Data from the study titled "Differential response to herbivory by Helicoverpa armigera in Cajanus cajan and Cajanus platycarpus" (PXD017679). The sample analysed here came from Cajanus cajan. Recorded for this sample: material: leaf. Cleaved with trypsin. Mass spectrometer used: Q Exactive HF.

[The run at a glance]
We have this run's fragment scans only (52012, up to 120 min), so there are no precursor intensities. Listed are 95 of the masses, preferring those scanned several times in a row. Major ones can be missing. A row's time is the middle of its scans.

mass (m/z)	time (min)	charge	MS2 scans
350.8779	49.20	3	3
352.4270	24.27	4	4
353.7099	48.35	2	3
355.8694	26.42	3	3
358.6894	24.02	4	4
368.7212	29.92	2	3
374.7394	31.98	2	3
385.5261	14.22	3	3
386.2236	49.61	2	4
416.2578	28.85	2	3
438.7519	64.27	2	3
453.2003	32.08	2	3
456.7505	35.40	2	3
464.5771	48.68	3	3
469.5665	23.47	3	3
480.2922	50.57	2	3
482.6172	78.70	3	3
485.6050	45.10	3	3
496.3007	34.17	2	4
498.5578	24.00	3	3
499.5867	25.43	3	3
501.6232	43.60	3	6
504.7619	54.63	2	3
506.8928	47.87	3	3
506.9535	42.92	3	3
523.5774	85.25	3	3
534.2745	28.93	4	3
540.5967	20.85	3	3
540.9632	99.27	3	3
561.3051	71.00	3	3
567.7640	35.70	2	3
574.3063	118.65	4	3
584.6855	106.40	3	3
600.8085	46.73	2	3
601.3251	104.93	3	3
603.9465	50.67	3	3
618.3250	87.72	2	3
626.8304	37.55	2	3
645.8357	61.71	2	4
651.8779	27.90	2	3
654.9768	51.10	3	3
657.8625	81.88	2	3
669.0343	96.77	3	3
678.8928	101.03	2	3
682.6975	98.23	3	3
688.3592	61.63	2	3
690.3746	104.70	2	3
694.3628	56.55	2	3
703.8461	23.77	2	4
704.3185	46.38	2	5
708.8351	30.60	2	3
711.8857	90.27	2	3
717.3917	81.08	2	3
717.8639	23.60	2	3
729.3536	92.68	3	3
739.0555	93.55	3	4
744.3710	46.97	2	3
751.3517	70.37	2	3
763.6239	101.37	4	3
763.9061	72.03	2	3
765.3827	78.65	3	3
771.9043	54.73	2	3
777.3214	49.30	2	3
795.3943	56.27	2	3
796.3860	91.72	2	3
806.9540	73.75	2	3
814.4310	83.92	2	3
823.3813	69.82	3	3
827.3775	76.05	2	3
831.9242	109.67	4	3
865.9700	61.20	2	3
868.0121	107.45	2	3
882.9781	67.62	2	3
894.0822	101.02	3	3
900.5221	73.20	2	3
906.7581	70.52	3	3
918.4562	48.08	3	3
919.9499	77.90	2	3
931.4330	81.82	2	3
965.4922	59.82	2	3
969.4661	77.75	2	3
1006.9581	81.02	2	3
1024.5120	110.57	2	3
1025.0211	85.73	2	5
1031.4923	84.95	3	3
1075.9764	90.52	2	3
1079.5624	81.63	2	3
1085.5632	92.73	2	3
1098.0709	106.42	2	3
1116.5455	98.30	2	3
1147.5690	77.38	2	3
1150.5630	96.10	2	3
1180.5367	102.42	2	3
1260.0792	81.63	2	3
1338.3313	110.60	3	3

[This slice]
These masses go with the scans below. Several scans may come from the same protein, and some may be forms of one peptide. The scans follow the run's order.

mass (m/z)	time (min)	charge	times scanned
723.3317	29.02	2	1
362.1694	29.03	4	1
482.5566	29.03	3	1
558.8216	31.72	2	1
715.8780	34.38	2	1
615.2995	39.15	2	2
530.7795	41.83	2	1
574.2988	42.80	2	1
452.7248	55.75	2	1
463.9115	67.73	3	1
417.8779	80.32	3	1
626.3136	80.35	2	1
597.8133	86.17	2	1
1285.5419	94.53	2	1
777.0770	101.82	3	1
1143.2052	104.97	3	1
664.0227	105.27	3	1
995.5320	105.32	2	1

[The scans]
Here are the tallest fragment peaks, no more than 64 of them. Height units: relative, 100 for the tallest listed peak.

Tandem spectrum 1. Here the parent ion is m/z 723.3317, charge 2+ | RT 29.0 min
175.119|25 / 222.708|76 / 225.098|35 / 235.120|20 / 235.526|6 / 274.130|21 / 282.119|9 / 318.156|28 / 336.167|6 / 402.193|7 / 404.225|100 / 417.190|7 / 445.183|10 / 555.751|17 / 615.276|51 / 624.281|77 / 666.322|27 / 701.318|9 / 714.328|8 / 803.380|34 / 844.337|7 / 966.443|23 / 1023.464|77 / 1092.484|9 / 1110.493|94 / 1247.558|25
Fragment assignments: 175.119 (y(1)) | 404.225 (y(4)) | 666.322 (y(6)) | 803.380 (y(7)) | 402.193 (y(7)(2+)) | 966.443 (y(8)) | 1023.464 (y(9)) | 1110.493 (y(10)) | 555.751 (y(10)(2+)) | 1247.558 (y(11)) | 624.281 (y(11)(2+)) | 336.167 (b(3)) | 1092.484 (y(10)-H2O) | 615.276 (y(11)-H2O(2+)) | 318.156 (b(3)-H2O) | 714.328 (prec-H2O(2+)) | 225.098 (internal HS) | 235.120 (internal PH) | 282.119 (internal HSG) | 445.183 (internal HSGY)
Putative peptide: TPHSGYHFDGTAR, 99%
Protein: Tocopherol cyclase, chloroplastic (KK1_011389, A0A151TDM4)

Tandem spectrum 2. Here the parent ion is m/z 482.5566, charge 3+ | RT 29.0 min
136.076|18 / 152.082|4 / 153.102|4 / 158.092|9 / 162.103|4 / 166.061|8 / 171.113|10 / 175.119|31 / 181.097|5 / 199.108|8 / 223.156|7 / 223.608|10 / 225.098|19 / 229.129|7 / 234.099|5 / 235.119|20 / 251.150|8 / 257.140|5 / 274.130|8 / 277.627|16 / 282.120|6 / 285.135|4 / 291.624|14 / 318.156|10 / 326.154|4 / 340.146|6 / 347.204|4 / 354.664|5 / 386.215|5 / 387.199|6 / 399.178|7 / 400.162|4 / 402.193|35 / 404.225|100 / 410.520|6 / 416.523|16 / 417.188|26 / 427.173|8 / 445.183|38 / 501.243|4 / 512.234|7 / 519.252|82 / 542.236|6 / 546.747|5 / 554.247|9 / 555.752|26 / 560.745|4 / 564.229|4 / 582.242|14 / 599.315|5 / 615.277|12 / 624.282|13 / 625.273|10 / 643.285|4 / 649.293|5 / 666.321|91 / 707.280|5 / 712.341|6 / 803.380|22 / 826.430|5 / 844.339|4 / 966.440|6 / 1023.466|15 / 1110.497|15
Same neutral mass as scan 1, at another charge and at about the same time. Recurring here: that scan's y(6), y(7), y(7)(2+), y(8), y(9), y(10), y(10)(2+) and y(11)(2+).
Fragment assignments: 175.119 (y(1)) | 347.204 (y(3)) | 404.225 (y(4)) | 519.252 (y(5)) | 666.321 (y(6)) | 803.380 (y(7)) | 402.193 (y(7)(2+)) | 966.440 (y(8)) | 1023.466 (y(9)) | 512.234 (y(9)(2+)) | 1110.497 (y(10)) | 555.752 (y(10)(2+)) | 624.282 (y(11)(2+)) | 416.523 (y(11)(3+)) | 199.108 (b(2)) | 643.285 (b(6)) | 158.092 (y(1)-NH3) | 229.129 (y(2)-NH3) | 386.215 (y(4)-H2O) | 387.199 (y(4)-NH3) | 501.243 (y(5)-H2O) | 649.293 (y(6)-NH3) | 546.747 (y(10)-H2O(2+)) | 615.277 (y(11)-H2O(2+)) | 181.097 (b(2)-H2O) | 318.156 (b(3)-H2O) | 625.273 (b(6)-H2O) | 171.113 (a(2)) | 225.098 (internal HS) | 235.119 (internal PH) | 257.140 (internal HF-CO) | 282.120 (internal HSG) | 285.135 (internal HF) | 400.162 (internal HFD) | 445.183 (internal HSGY) | 542.236 (internal PHSGY) | 136.076 (immonium Y)
Putative peptide: TPHSGYHFDGTAR, 99%
Protein: Tocopherol cyclase, chloroplastic (KK1_011389, A0A151TDM4)

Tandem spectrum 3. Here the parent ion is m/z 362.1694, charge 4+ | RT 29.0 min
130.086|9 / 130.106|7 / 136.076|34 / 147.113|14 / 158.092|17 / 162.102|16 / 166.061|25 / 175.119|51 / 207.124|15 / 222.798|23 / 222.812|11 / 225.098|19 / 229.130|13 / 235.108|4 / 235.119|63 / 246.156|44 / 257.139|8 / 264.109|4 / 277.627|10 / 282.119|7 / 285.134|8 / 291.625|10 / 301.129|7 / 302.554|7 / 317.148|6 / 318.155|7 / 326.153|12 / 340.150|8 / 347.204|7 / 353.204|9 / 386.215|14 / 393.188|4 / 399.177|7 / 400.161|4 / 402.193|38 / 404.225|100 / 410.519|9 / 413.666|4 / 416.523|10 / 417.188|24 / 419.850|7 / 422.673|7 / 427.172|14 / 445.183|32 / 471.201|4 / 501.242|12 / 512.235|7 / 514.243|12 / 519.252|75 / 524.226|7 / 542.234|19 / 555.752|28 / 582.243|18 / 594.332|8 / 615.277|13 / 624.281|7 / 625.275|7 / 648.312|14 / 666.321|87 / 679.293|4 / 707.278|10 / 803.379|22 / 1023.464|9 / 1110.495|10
The same neutral mass as scan 1, in a different charge state and at about the same time. Recurring here: scan 1's y(4), y(6), y(7), y(7)(2+), y(9), y(10), y(10)(2+) and y(11)(2+).
Fragment assignments: 175.119 (y(1)) | 246.156 (y(2)) | 347.204 (y(3)) | 404.225 (y(4)) | 519.252 (y(5)) | 666.321 (y(6)) | 803.379 (y(7)) | 402.193 (y(7)(2+)) | 1023.464 (y(9)) | 512.235 (y(9)(2+)) | 1110.495 (y(10)) | 555.752 (y(10)(2+)) | 624.281 (y(11)(2+)) | 416.523 (y(11)(3+)) | 158.092 (y(1)-NH3) | 229.130 (y(2)-NH3) | 386.215 (y(4)-H2O) | 501.242 (y(5)-H2O) | 648.312 (y(6)-H2O) | 393.188 (y(7)-H2O(2+)) | 615.277 (y(11)-H2O(2+)) | 318.155 (b(3)-H2O) | 625.275 (b(6)-H2O) | 207.124 (internal PH-CO) | 225.098 (internal HS) | 235.119 (internal PH) | 257.139 (internal HF-CO) | 264.109 (internal HSG-H2O) | 282.119 (internal HSG) | 285.134 (internal HF) | 301.129 (internal YH) | 400.161 (internal HFD) | 445.183 (internal HSGY) | 542.234 (internal PHSGY) | 679.293 (internal PHSGYH) | 136.076 (immonium Y)
Putative peptide: TPHSGYHFDGTAR, 99%
Protein: Tocopherol cyclase, chloroplastic (KK1_011389, A0A151TDM4)

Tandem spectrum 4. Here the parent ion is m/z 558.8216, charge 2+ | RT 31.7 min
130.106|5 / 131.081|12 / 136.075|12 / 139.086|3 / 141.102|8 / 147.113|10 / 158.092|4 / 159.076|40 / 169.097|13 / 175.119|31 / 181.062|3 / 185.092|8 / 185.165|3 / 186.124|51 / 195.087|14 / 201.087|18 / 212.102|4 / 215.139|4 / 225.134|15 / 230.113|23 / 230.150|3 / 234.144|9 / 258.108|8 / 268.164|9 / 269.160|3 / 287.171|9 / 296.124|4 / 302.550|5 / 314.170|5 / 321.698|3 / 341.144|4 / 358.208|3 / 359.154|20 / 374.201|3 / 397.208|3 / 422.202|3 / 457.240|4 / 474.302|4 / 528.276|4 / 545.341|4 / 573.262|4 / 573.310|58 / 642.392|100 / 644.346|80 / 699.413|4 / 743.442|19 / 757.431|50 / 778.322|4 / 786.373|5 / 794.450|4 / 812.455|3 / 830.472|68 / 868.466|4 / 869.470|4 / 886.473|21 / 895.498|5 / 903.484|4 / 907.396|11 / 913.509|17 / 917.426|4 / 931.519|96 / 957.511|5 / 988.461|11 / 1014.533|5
Fragment assignments: 175.119 (y(1)) | 474.302 (y(4)) | 545.341 (y(5)) | 642.392 (y(6)) | 321.698 (y(6)(2+)) | 743.442 (y(7)) | 830.472 (y(8)) | 931.519 (y(9)) | 186.124 (b(2)) | 287.171 (b(3)) | 374.201 (b(4)) | 158.092 (y(1)-NH3) | 358.208 (y(3)-NH3) | 812.455 (y(8)-H2O) | 913.509 (y(9)-H2O) | 169.097 (b(2)-NH3) | 269.160 (b(3)-H2O) | 457.240 (b(5)-H2O) | 230.150 (internal KT) | 268.164 (internal PAV)
Putative peptide: GKTSTPAVLSR, 99%
Protein: Tocopherol cyclase, chloroplastic (KK1_011389, A0A151TDM4)
Likely co-fragmented peptide: TGAELAGNQVR/2 at m/z 558.29, with 159.076 (b(2)) | 230.113 (b(3)) | 359.154 (b(4)) | 573.310 (y(5)) | 644.346 (y(6)) | 757.431 (y(7)) | 886.473 (y(8)) | 957.511 (y(9)) | 1014.533 (y(10))

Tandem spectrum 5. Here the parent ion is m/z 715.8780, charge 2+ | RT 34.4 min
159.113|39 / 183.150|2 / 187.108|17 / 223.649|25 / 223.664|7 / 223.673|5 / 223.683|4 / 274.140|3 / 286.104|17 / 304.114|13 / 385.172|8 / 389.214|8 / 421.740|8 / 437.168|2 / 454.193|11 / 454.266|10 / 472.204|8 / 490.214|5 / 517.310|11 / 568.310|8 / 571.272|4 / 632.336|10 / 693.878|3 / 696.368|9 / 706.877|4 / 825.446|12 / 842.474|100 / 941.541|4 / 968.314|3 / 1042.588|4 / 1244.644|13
Fragment assignments: 389.214 (y(3)) | 517.310 (y(4)) | 632.336 (y(5)) | 842.474 (y(7)) | 421.740 (y(7)(2+)) | 941.541 (y(8)) | 1042.588 (y(9)) | 1244.644 (y(11)) | 187.108 (b(2)) | 274.140 (b(3)) | 490.214 (b(5)) | 825.446 (y(7)-NH3) | 472.204 (b(5)-H2O) | 571.272 (b(6)-H2O) | 159.113 (a(2)) | 706.877 (prec-H2O(2+)) | 286.104 (internal SDT-H2O) | 304.114 (internal SDT) | 454.266 (internal PIDK) | 568.310 (internal PIDKN) | 696.368 (internal PIDKNQ)
Putative peptide: SVSDTVPIDKNQK, 99%
Protein: Tocopherol cyclase, chloroplastic (KK1_011389, A0A151TDM4)

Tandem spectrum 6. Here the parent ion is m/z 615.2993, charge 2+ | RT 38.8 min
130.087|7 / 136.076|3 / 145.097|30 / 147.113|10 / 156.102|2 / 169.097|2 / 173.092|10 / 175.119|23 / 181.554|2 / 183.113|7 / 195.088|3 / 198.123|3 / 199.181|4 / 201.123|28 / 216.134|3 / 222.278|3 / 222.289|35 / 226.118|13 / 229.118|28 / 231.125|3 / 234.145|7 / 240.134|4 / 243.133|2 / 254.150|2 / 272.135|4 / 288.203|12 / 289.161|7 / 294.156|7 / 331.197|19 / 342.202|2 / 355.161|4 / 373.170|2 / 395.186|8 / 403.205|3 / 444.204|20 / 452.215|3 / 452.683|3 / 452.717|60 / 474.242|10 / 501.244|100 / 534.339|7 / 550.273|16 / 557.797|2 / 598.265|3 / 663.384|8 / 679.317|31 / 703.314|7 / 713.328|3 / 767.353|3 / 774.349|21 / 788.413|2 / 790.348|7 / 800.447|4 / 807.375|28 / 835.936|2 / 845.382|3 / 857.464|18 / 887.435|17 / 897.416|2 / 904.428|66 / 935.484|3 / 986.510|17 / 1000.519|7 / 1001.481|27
Fragment assignments: 175.119 (y(1)) | 289.161 (y(2)) | 403.205 (y(3)) | 550.273 (y(4)) | 679.317 (y(5)) | 807.375 (y(6)) | 904.428 (y(7)) | 452.717 (y(7)(2+)) | 1001.481 (y(8)) | 501.244 (y(8)(2+)) | 229.118 (b(2)) | 272.135 (y(2)-NH3) | 790.348 (y(6)-NH3) | 395.186 (y(6)-H2O(2+)) | 444.204 (y(7)-NH3(2+)) | 201.123 (a(2)) | 198.123 (internal PQ-CO) | 226.118 (internal PQ) | 355.161 (internal PQE) | 452.215 (internal PPQE) | 713.328 (internal PPQEFN)
Putative peptide: EVPPQEFNNR, 99%
Protein: Tocopherol cyclase, chloroplastic (KK1_011389, A0A151TDM4)
Likely co-fragmented peptide: VEIIANDQGNR/2 at m/z 614.82, with 342.202 (b(3)) | 474.242 (y(4)) | 703.314 (y(6)) | 774.349 (y(7)) | 887.435 (y(8)) | 1000.519 (y(9))

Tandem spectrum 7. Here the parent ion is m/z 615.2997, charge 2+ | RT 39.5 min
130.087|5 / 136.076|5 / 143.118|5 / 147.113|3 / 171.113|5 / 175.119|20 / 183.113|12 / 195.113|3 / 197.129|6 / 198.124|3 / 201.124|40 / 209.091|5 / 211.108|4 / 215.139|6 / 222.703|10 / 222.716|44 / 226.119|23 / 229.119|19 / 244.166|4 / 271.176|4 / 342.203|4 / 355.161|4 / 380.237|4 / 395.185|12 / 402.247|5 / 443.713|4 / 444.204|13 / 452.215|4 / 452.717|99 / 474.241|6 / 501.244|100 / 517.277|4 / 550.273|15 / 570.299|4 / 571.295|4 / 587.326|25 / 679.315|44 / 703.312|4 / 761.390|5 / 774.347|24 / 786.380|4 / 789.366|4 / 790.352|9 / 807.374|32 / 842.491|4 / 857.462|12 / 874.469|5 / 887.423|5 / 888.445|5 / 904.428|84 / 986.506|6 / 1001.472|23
The same precursor as scan 6. Shared peaks include that scan's y(1), y(4), y(5), y(6), y(7), y(7)(2+), y(8) and y(8)(2+).
Fragment assignments: 175.119 (y(1)) | 550.273 (y(4)) | 679.315 (y(5)) | 807.374 (y(6)) | 904.428 (y(7)) | 452.717 (y(7)(2+)) | 1001.472 (y(8)) | 501.244 (y(8)(2+)) | 229.119 (b(2)) | 789.366 (y(6)-H2O) | 790.352 (y(6)-NH3) | 395.185 (y(6)-H2O(2+)) | 443.713 (y(7)-H2O(2+)) | 444.204 (y(7)-NH3(2+)) | 211.108 (b(2)-H2O) | 201.124 (a(2)) | 195.113 (internal PP) | 197.129 (internal VP) | 198.124 (internal PQ-CO) | 226.119 (internal PQ) | 355.161 (internal PQE) | 452.215 (internal PPQE)
Putative peptide: EVPPQEFNNR, 99%
Protein: Tocopherol cyclase, chloroplastic (KK1_011389, A0A151TDM4)

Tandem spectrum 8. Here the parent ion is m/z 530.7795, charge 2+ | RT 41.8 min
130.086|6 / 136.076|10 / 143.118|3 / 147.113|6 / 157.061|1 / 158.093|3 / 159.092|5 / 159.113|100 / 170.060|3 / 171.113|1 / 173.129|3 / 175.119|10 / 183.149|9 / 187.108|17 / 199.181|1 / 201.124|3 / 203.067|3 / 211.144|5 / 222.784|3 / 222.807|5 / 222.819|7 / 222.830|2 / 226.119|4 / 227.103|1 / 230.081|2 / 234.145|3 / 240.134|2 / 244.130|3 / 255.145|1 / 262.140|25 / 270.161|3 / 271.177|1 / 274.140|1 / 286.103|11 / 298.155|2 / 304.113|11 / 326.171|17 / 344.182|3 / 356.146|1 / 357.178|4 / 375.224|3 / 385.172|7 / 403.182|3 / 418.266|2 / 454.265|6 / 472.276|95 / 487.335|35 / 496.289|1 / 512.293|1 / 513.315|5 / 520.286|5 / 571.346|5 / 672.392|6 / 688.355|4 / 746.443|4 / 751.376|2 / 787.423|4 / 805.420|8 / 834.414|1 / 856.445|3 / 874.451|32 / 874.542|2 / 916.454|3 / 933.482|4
Compared with scan 5, this peptide measures about 370.20 Da lighter. Recurring here: scan 5's b(2) and b(3). Shifted by that mass: that scan's y(4) to 147.113 (y(1) here), y(5) to 262.140 (y(2) here), y(7) to 472.276 (y(4) here), y(8) to 571.346 (y(5) here), y(9) to 672.392 (y(6) here).
Fragment assignments: 147.113 (y(1)) | 262.140 (y(2)) | 375.224 (y(3)) | 472.276 (y(4)) | 571.346 (y(5)) | 672.392 (y(6)) | 787.423 (y(7)) | 874.451 (y(8)) | 187.108 (b(2)) | 274.140 (b(3)) | 130.086 (y(1)-NH3) | 244.130 (y(2)-H2O) | 454.265 (y(4)-H2O) | 856.445 (y(8)-H2O) | 159.113 (a(2)) | 173.129 (internal TV-CO) | 183.149 (internal PI-CO) | 201.124 (internal TV) | 203.067 (internal SD) | 211.144 (internal PI) | 286.103 (internal SDT-H2O) | 304.113 (internal SDT) | 326.171 (internal PID) | 403.182 (internal VSDT)
Putative peptide: SVSDTVPIDK, 99%
Protein: Tocopherol cyclase, chloroplastic (KK1_011389, A0A151TDM4)

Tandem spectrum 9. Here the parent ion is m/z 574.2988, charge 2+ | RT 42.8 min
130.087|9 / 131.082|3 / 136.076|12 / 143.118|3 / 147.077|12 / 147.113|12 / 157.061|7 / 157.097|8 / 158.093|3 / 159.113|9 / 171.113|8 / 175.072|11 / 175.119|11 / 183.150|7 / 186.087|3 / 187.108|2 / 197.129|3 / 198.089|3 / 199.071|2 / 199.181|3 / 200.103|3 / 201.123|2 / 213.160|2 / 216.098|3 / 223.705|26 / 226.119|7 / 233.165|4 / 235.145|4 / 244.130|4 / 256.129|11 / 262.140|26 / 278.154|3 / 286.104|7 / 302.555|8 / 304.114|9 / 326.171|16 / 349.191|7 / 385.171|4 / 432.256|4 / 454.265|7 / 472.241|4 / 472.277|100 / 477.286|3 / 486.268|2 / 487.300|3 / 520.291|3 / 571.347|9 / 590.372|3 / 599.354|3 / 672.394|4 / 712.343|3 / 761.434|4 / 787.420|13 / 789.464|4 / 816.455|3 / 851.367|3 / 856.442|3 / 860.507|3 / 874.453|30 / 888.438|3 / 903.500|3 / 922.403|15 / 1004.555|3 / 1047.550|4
Against scan 8, the neutral mass is about 87.04 Da heavier. Recurring here: scan 8's y(1), y(2), y(4), y(5), y(6), y(7) and y(8).
Fragment assignments: 147.113 (y(1)) | 262.140 (y(2)) | 472.277 (y(4)) | 571.347 (y(5)) | 672.394 (y(6)) | 787.420 (y(7)) | 874.453 (y(8)) | 175.072 (b(2)) | 130.087 (y(1)-NH3) | 244.130 (y(2)-H2O) | 454.265 (y(4)-H2O) | 856.442 (y(8)-H2O) | 157.061 (b(2)-H2O) | 256.129 (b(3)-H2O) | 147.077 (a(2)) | 159.113 (internal SV-CO) | 187.108 (internal SV) | 197.129 (internal VP) | 201.123 (internal TV) | 286.104 (internal SDT-H2O) | 304.114 (internal SDT) | 326.171 (internal PID)
Putative peptide: SSVSDTVPIDK, 90%
Protein: Tocopherol cyclase, chloroplastic (KK1_011389, A0A151TDM4)

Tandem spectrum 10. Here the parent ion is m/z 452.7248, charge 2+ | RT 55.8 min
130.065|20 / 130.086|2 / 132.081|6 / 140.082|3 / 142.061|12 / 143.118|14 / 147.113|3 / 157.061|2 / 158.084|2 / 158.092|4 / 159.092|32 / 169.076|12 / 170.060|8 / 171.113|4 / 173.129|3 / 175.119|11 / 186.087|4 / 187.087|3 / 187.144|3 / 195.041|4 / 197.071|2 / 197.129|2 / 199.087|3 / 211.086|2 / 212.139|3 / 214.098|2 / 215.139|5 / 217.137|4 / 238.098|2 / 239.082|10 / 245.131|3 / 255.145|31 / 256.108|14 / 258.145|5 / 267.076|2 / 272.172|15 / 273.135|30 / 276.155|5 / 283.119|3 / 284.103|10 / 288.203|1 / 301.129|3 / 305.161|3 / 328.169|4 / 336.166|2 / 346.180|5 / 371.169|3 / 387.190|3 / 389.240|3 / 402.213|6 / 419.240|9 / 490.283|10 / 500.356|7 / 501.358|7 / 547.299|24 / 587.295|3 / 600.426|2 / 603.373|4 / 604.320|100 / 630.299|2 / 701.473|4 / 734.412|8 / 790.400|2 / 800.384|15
Fragment assignments: 175.119 (y(1)) | 272.172 (y(2)) | 419.240 (y(3)) | 490.283 (y(4)) | 547.299 (y(5)) | 604.320 (y(6)) | 790.400 (y(7)) | 301.129 (b(2)) | 158.092 (y(1)-NH3) | 255.145 (y(2)-NH3) | 402.213 (y(3)-NH3) | 587.295 (y(6)-NH3) | 387.190 (y(7)-NH3(2+)) | 283.119 (b(2)-H2O) | 284.103 (b(2)-NH3) | 273.135 (a(2)) | 186.087 (internal GGA) | 159.092 (immonium W)
Putative peptide: NWGGAFPR, 99%
Protein: Tocopherol cyclase, chloroplastic (KK1_011389, A0A151TDM4)

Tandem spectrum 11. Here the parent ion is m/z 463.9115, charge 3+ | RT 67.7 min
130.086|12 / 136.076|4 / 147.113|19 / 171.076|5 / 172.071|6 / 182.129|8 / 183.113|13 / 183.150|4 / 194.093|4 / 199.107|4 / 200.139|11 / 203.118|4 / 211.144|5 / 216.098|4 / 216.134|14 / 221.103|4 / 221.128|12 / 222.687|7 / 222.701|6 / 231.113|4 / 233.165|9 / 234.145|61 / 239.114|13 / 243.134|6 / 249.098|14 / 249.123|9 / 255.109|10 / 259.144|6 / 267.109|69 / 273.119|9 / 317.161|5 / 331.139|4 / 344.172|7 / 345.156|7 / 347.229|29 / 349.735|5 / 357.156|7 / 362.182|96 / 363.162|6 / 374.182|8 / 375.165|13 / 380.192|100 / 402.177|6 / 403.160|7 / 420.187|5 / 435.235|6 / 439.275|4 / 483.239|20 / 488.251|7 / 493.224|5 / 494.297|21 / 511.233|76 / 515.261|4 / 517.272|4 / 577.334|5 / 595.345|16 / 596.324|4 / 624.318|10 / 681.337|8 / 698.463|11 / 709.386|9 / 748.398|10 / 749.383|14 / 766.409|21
Fragment assignments: 147.113 (y(1)) | 234.145 (y(2)) | 347.229 (y(3)) | 494.297 (y(4)) | 595.345 (y(5)) | 709.386 (y(6)) | 766.409 (y(7)) | 267.109 (b(2)) | 380.192 (b(3)) | 511.233 (b(4)) | 624.318 (b(5)) | 681.337 (b(6)) | 130.086 (y(1)-NH3) | 216.134 (y(2)-H2O) | 577.334 (y(5)-H2O) | 748.398 (y(7)-H2O) | 749.383 (y(7)-NH3) | 249.098 (b(2)-H2O) | 362.182 (b(3)-H2O) | 493.224 (b(4)-H2O) | 239.114 (a(2)) | 483.239 (a(4)) | 596.324 (a(5)) | 172.071 (internal GN) | 216.098 (internal NT) | 221.128 (internal TF-CO) | 231.113 (internal TF-H2O) | 243.134 (internal EL) | 249.123 (internal TF) | 255.109 (internal GNT-H2O) | 273.119 (internal GNT) | 420.187 (internal GNTF)
Putative peptide: HELMLGNTFISK, 99%
Protein: Tocopherol cyclase, chloroplastic (KK1_011389, A0A151TDM4)

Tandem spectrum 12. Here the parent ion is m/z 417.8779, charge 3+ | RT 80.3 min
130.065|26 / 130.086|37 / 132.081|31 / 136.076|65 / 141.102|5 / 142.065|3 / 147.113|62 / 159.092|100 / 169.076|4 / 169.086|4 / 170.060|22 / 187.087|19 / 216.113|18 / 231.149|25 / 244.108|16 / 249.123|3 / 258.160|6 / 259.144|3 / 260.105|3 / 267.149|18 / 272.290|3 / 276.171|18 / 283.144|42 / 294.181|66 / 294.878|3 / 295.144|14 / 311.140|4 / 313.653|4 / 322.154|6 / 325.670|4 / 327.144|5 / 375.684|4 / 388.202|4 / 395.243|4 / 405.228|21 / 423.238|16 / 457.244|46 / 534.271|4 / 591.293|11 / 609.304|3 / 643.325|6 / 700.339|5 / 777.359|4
Fragment assignments: 147.113 (y(1)) | 294.181 (y(2)) | 457.244 (y(3)) | 643.325 (y(4)) | 700.339 (y(5)) | 276.171 (b(2)) | 423.238 (b(3)) | 609.304 (b(5)) | 130.086 (y(1)-NH3) | 313.653 (y(4)-NH3(2+)) | 258.160 (b(2)-H2O) | 259.144 (b(2)-NH3) | 405.228 (b(3)-H2O) | 534.271 (b(4)-H2O) | 591.293 (b(5)-H2O) | 395.243 (a(3)) | 216.113 (internal GW-CO) | 244.108 (internal GW) | 267.149 (internal FF-CO) | 283.144 (internal YF-CO) | 295.144 (internal FF) | 311.140 (internal YF) | 136.076 (immonium Y) | 159.092 (immonium W)
Putative peptide: KFFEGWYFK, 99%
Protein: Tocopherol cyclase, chloroplastic (KK1_011389, A0A151TDM4)

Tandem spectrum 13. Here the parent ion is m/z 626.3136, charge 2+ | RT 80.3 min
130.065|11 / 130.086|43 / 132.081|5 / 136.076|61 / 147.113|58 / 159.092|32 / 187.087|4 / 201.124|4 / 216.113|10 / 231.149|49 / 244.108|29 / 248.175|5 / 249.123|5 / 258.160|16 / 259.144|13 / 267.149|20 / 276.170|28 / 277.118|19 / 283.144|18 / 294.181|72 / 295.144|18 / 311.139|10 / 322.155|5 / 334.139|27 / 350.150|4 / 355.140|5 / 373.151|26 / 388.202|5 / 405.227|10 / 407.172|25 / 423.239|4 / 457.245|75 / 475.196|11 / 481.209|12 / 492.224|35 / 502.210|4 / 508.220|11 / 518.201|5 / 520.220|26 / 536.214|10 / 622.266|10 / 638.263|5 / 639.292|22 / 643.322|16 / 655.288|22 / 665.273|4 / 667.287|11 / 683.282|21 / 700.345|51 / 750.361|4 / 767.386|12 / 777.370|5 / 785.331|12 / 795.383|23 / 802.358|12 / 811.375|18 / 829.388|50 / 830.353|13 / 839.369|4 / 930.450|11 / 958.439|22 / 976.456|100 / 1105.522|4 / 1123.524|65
Same neutral mass as scan 12, at another charge and at about the same time. The peaks in common include scan 12's b(2), b(3), y(1), y(2), y(3), y(4) and y(5).
Fragment assignments: 147.113 (y(1)) | 294.181 (y(2)) | 457.245 (y(3)) | 643.322 (y(4)) | 700.345 (y(5)) | 829.388 (y(6)) | 976.456 (y(7)) | 1123.524 (y(8)) | 276.170 (b(2)) | 423.239 (b(3)) | 795.383 (b(6)) | 958.439 (b(7)) | 1105.522 (b(8)) | 130.086 (y(1)-NH3) | 811.375 (y(6)-H2O) | 258.160 (b(2)-H2O) | 259.144 (b(2)-NH3) | 405.227 (b(3)-H2O) | 777.370 (b(6)-H2O) | 248.175 (a(2)) | 767.386 (a(6)) | 930.450 (a(7)) | 216.113 (internal GW-CO) | 244.108 (internal GW) | 249.123 (internal FE-CO) | 267.149 (internal FF-CO) | 277.118 (internal FE) | 283.144 (internal YF-CO) | 295.144 (internal FF) | 311.139 (internal YF) | 322.155 (internal WY-CO) | 334.139 (internal FEG) | 350.150 (internal WY) | 355.140 (internal EGW-H2O) | 373.151 (internal EGW) | 407.172 (internal GWY) | 481.209 (internal FFEG) | 520.220 (internal FEGW) | 536.214 (internal EGWY) | 136.076 (immonium Y) | 159.092 (immonium W)
Putative peptide: KFFEGWYFK, 99%
Protein: Tocopherol cyclase, chloroplastic (KK1_011389, A0A151TDM4)

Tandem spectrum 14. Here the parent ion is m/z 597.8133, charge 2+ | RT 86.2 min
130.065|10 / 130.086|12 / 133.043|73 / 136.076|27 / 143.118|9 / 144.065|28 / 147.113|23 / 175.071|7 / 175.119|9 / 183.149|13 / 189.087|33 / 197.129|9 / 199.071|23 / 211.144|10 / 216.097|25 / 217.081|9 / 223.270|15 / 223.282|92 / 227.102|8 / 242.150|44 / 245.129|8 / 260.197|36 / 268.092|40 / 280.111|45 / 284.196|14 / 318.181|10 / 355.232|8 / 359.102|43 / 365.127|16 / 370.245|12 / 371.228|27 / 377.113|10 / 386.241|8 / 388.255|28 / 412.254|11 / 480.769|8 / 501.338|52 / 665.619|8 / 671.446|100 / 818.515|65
Fragment assignments: 147.113 (y(1)) | 260.197 (y(2)) | 388.255 (y(3)) | 501.338 (y(4)) | 671.446 (y(6)) | 818.515 (y(7)) | 217.081 (b(2)) | 377.113 (b(3)) | 130.086 (y(1)-NH3) | 370.245 (y(3)-H2O) | 371.228 (y(3)-NH3) | 199.071 (b(2)-H2O) | 359.102 (b(3)-H2O) | 189.087 (a(2)) | 242.150 (internal LQ) | 284.196 (internal GIL) | 318.181 (internal FGI) | 355.232 (internal ILQ) | 365.127 (internal C[Carbamidomethyl]FG) | 412.254 (internal GILQ) | 133.043 (immonium C(cam))
Putative peptide: DTC[Carbamidomethyl]FGILQLK, 99%
Protein: Tocopherol cyclase, chloroplastic (KK1_011389, A0A151TDM4)

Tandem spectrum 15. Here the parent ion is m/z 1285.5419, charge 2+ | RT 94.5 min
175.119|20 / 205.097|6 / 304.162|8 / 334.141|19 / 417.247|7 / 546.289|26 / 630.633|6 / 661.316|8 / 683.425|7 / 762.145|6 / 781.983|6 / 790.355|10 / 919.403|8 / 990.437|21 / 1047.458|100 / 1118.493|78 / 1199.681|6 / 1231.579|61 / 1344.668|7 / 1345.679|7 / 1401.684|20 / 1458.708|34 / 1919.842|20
Fragment assignments: -
Putative peptide: no confident match

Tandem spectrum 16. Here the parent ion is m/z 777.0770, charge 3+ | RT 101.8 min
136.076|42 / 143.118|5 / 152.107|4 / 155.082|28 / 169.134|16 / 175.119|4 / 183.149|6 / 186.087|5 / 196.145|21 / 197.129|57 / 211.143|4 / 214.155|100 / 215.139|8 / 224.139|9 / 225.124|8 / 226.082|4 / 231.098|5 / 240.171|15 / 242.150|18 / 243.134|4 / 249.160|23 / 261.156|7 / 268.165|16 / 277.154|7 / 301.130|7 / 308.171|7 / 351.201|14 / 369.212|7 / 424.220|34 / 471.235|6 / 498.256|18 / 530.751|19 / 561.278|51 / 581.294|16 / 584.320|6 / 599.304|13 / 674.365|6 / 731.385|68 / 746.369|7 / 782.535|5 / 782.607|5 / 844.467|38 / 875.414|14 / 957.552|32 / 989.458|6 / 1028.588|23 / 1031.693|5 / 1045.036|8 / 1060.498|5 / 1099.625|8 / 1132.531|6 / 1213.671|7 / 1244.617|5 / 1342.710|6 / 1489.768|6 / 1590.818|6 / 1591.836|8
Fragment assignments: 261.156 (y(3)) | 424.220 (y(4)) | 561.278 (y(5)) | 674.365 (y(6)) | 731.385 (y(7)) | 844.467 (y(8)) | 957.552 (y(9)) | 1028.588 (y(10)) | 1099.625 (y(11)) | 1213.671 (y(12)) | 1342.710 (y(13)) | 1489.768 (y(14)) | 1590.818 (y(15)) | 242.150 (b(2)) | 224.139 (b(2)-H2O) | 225.124 (b(2)-NH3) | 214.155 (a(2)) | 155.082 (internal PG) | 183.149 (internal IP-CO) | 186.087 (internal NA) | 197.129 (internal IT-H2O) | 211.143 (internal IP) | 215.139 (internal IT) | 231.098 (internal TE) | 268.165 (internal IPG) | 301.130 (internal HY) | 308.171 (internal GIH) | 369.212 (internal PGIT) | 471.235 (internal GIHY) | 498.256 (internal PGITE) | 599.304 (internal PGITET) | 136.076 (immonium Y)
Putative peptide: QIPGITETFENAALIGIHYGGK, 99%
Protein: Tocopherol cyclase, chloroplastic (KK1_011389, A0A151TDM4)

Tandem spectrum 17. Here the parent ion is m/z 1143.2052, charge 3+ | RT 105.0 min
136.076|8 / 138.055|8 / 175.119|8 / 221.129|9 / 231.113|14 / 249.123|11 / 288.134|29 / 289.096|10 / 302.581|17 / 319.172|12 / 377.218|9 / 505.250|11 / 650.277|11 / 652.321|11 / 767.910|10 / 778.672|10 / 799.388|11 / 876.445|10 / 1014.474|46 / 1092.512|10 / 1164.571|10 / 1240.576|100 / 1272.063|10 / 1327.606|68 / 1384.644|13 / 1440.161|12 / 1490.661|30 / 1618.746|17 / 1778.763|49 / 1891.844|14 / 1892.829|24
Fragment assignments: 175.119 (y(1)) | 319.172 (y(3)) | 505.250 (y(4)) | 652.321 (y(5)) | 799.388 (y(6)) | 1014.474 (y(8)) | 1240.576 (y(10)) | 1327.606 (y(11)) | 1490.661 (y(12)) | 1778.763 (y(14)) | 1891.844 (y(15)) | 249.123 (b(2)) | 231.113 (b(2)-H2O) | 288.134 (b(3)-H2O) | 221.129 (a(2)) | 289.096 (internal C[Carbamidomethyl]Q) | 136.076 (immonium Y)
Putative peptide: FTGVGAQILGADDKYIC[Carbamidomethyl]QYSPESQFFWGSR, 90%
Protein: Tocopherol cyclase, chloroplastic (KK1_011389, A0A151TDM4)

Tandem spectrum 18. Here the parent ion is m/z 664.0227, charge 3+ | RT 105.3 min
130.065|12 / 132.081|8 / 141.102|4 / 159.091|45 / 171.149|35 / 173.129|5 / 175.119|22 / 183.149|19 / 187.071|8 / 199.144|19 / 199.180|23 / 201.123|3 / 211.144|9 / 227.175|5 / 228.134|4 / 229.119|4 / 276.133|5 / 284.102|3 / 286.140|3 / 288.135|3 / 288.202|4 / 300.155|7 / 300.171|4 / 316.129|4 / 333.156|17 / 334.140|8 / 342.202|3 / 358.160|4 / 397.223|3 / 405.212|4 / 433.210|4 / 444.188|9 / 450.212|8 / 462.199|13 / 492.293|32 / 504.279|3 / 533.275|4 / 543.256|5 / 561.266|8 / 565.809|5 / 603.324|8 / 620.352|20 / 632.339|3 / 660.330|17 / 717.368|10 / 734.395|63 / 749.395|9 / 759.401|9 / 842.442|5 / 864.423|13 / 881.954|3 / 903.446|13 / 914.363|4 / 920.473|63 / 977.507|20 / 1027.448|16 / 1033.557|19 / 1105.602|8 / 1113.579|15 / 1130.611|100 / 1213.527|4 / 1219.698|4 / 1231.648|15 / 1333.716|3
Fragment assignments: 175.119 (y(1)) | 288.202 (y(2)) | 492.293 (y(4)) | 620.352 (y(5)) | 734.395 (y(6)) | 920.473 (y(7)) | 1033.557 (y(8)) | 1130.611 (y(9)) | 565.809 (y(9)(2+)) | 1231.648 (y(10)) | 199.144 (b(2)) | 660.330 (b(6)) | 759.401 (b(7)) | 603.324 (y(5)-NH3) | 717.368 (y(6)-NH3) | 903.446 (y(7)-NH3) | 1113.579 (y(9)-NH3) | 842.442 (b(8)-H2O) | 171.149 (a(2)) | 632.339 (a(6)) | 173.129 (internal VT-CO) | 183.149 (internal PL-CO) | 187.071 (internal EG) | 201.123 (internal VT) | 211.144 (internal PL) | 228.134 (internal QV) | 229.119 (internal VE) | 276.133 (internal FQ) | 286.140 (internal VEG) | 300.171 (internal LW) | 316.129 (internal EGF-H2O) | 333.156 (internal GFQ) | 334.140 (internal EGF) | 397.223 (internal PLW) | 433.210 (internal VEGF) | 462.199 (internal EGFQ) | 159.091 (immonium W)
Putative peptide: VVEGFQVTPLWNQGFIR, 99%
Protein: Tocopherol cyclase, chloroplastic (KK1_011389, A0A151TDM4)

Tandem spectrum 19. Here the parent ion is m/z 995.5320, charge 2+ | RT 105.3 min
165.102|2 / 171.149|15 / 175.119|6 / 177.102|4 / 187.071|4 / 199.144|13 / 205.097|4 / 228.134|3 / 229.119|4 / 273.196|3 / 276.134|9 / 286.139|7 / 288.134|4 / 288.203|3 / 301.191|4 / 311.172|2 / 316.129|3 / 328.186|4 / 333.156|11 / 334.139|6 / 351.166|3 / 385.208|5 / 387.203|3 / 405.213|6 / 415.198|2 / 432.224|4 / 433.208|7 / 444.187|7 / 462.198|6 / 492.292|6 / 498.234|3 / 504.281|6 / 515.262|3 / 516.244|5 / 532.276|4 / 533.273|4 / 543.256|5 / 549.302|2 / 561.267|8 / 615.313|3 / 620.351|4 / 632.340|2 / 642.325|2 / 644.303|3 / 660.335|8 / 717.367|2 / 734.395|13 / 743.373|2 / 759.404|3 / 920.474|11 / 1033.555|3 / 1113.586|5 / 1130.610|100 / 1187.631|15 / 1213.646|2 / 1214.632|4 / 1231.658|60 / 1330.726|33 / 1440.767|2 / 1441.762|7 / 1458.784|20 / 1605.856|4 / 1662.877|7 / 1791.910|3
The same neutral mass as scan 18, in a different charge state and at about the same time. The peaks in common include that scan's y(2), y(4), y(5), y(6), y(7), y(8), y(9) and y(10).
Fragment assignments: 175.119 (y(1)) | 288.203 (y(2)) | 492.292 (y(4)) | 620.351 (y(5)) | 734.395 (y(6)) | 920.474 (y(7)) | 1033.555 (y(8)) | 1130.610 (y(9)) | 1231.658 (y(10)) | 1330.726 (y(11)) | 1458.784 (y(12)) | 1605.856 (y(13)) | 1662.877 (y(14)) | 1791.910 (y(15)) | 199.144 (b(2)) | 328.186 (b(3)) | 385.208 (b(4)) | 532.276 (b(5)) | 660.335 (b(6)) | 759.404 (b(7)) | 717.367 (y(6)-NH3) | 1113.586 (y(9)-NH3) | 1213.646 (y(10)-H2O) | 1214.632 (y(10)-NH3) | 1440.767 (y(12)-H2O) | 1441.762 (y(12)-NH3) | 642.325 (b(6)-H2O) | 171.149 (a(2)) | 504.281 (a(5)) | 632.340 (a(6)) | 177.102 (internal GF-CO) | 187.071 (internal EG) | 205.097 (internal GF) | 228.134 (internal QV) | 229.119 (internal VE) | 276.134 (internal FQ) | 286.139 (internal VEG) | 316.129 (internal EGF-H2O) | 333.156 (internal GFQ) | 334.139 (internal EGF) | 432.224 (internal GFQV) | 433.208 (internal VEGF) | 462.198 (internal EGFQ)
Putative peptide: VVEGFQVTPLWNQGFIR, 99%
Protein: Tocopherol cyclase, chloroplastic (KK1_011389, A0A151TDM4)

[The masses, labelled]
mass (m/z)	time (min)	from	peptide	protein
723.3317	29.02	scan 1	TPHSGYHFDGTAR	Tocopherol cyclase, chloroplastic (A0A151TDM4)
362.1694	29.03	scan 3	TPHSGYHFDGTAR	Tocopherol cyclase, chloroplastic (A0A151TDM4)
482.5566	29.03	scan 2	TPHSGYHFDGTAR	Tocopherol cyclase, chloroplastic (A0A151TDM4)
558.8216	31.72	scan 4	GKTSTPAVLSR	Tocopherol cyclase, chloroplastic (A0A151TDM4)
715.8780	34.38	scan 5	SVSDTVPIDKNQK	Tocopherol cyclase, chloroplastic (A0A151TDM4)
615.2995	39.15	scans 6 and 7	EVPPQEFNNR	Tocopherol cyclase, chloroplastic (A0A151TDM4)
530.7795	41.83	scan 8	SVSDTVPIDK	Tocopherol cyclase, chloroplastic (A0A151TDM4)
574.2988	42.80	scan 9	SSVSDTVPIDK	Tocopherol cyclase, chloroplastic (A0A151TDM4)
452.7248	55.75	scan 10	NWGGAFPR	Tocopherol cyclase, chloroplastic (A0A151TDM4)
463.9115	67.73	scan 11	HELMLGNTFISK	Tocopherol cyclase, chloroplastic (A0A151TDM4)
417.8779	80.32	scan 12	KFFEGWYFK	Tocopherol cyclase, chloroplastic (A0A151TDM4)
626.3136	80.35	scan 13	KFFEGWYFK	Tocopherol cyclase, chloroplastic (A0A151TDM4)
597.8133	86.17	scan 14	DTC[Carbamidomethyl]FGILQLK	Tocopherol cyclase, chloroplastic (A0A151TDM4)
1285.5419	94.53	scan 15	unlabelled	-
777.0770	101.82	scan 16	QIPGITETFENAALIGIHYGGK	Tocopherol cyclase, chloroplastic (A0A151TDM4)
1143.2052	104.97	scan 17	FTGVGAQILGADDKYIC[Carbamidomethyl]QYSPESQFFWGSR	Tocopherol cyclase, chloroplastic (A0A151TDM4)
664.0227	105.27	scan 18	VVEGFQVTPLWNQGFIR	Tocopherol cyclase, chloroplastic (A0A151TDM4)
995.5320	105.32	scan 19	VVEGFQVTPLWNQGFIR	Tocopherol cyclase, chloroplastic (A0A151TDM4)

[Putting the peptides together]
- Scans 1, 2, 3, 4, 5, 6, 7, 8, 9, 10, 11, 12, 13, 14, 16, 17, 18 and 19: 13 peptides of Tocopherol cyclase, chloroplastic (KK1_011389, A0A151TDM4). These scans cover residues 42-55, 73-94, 131-172, 181-207, 289-296, 323-344, 404-413 and 450-460 of its 483 residues.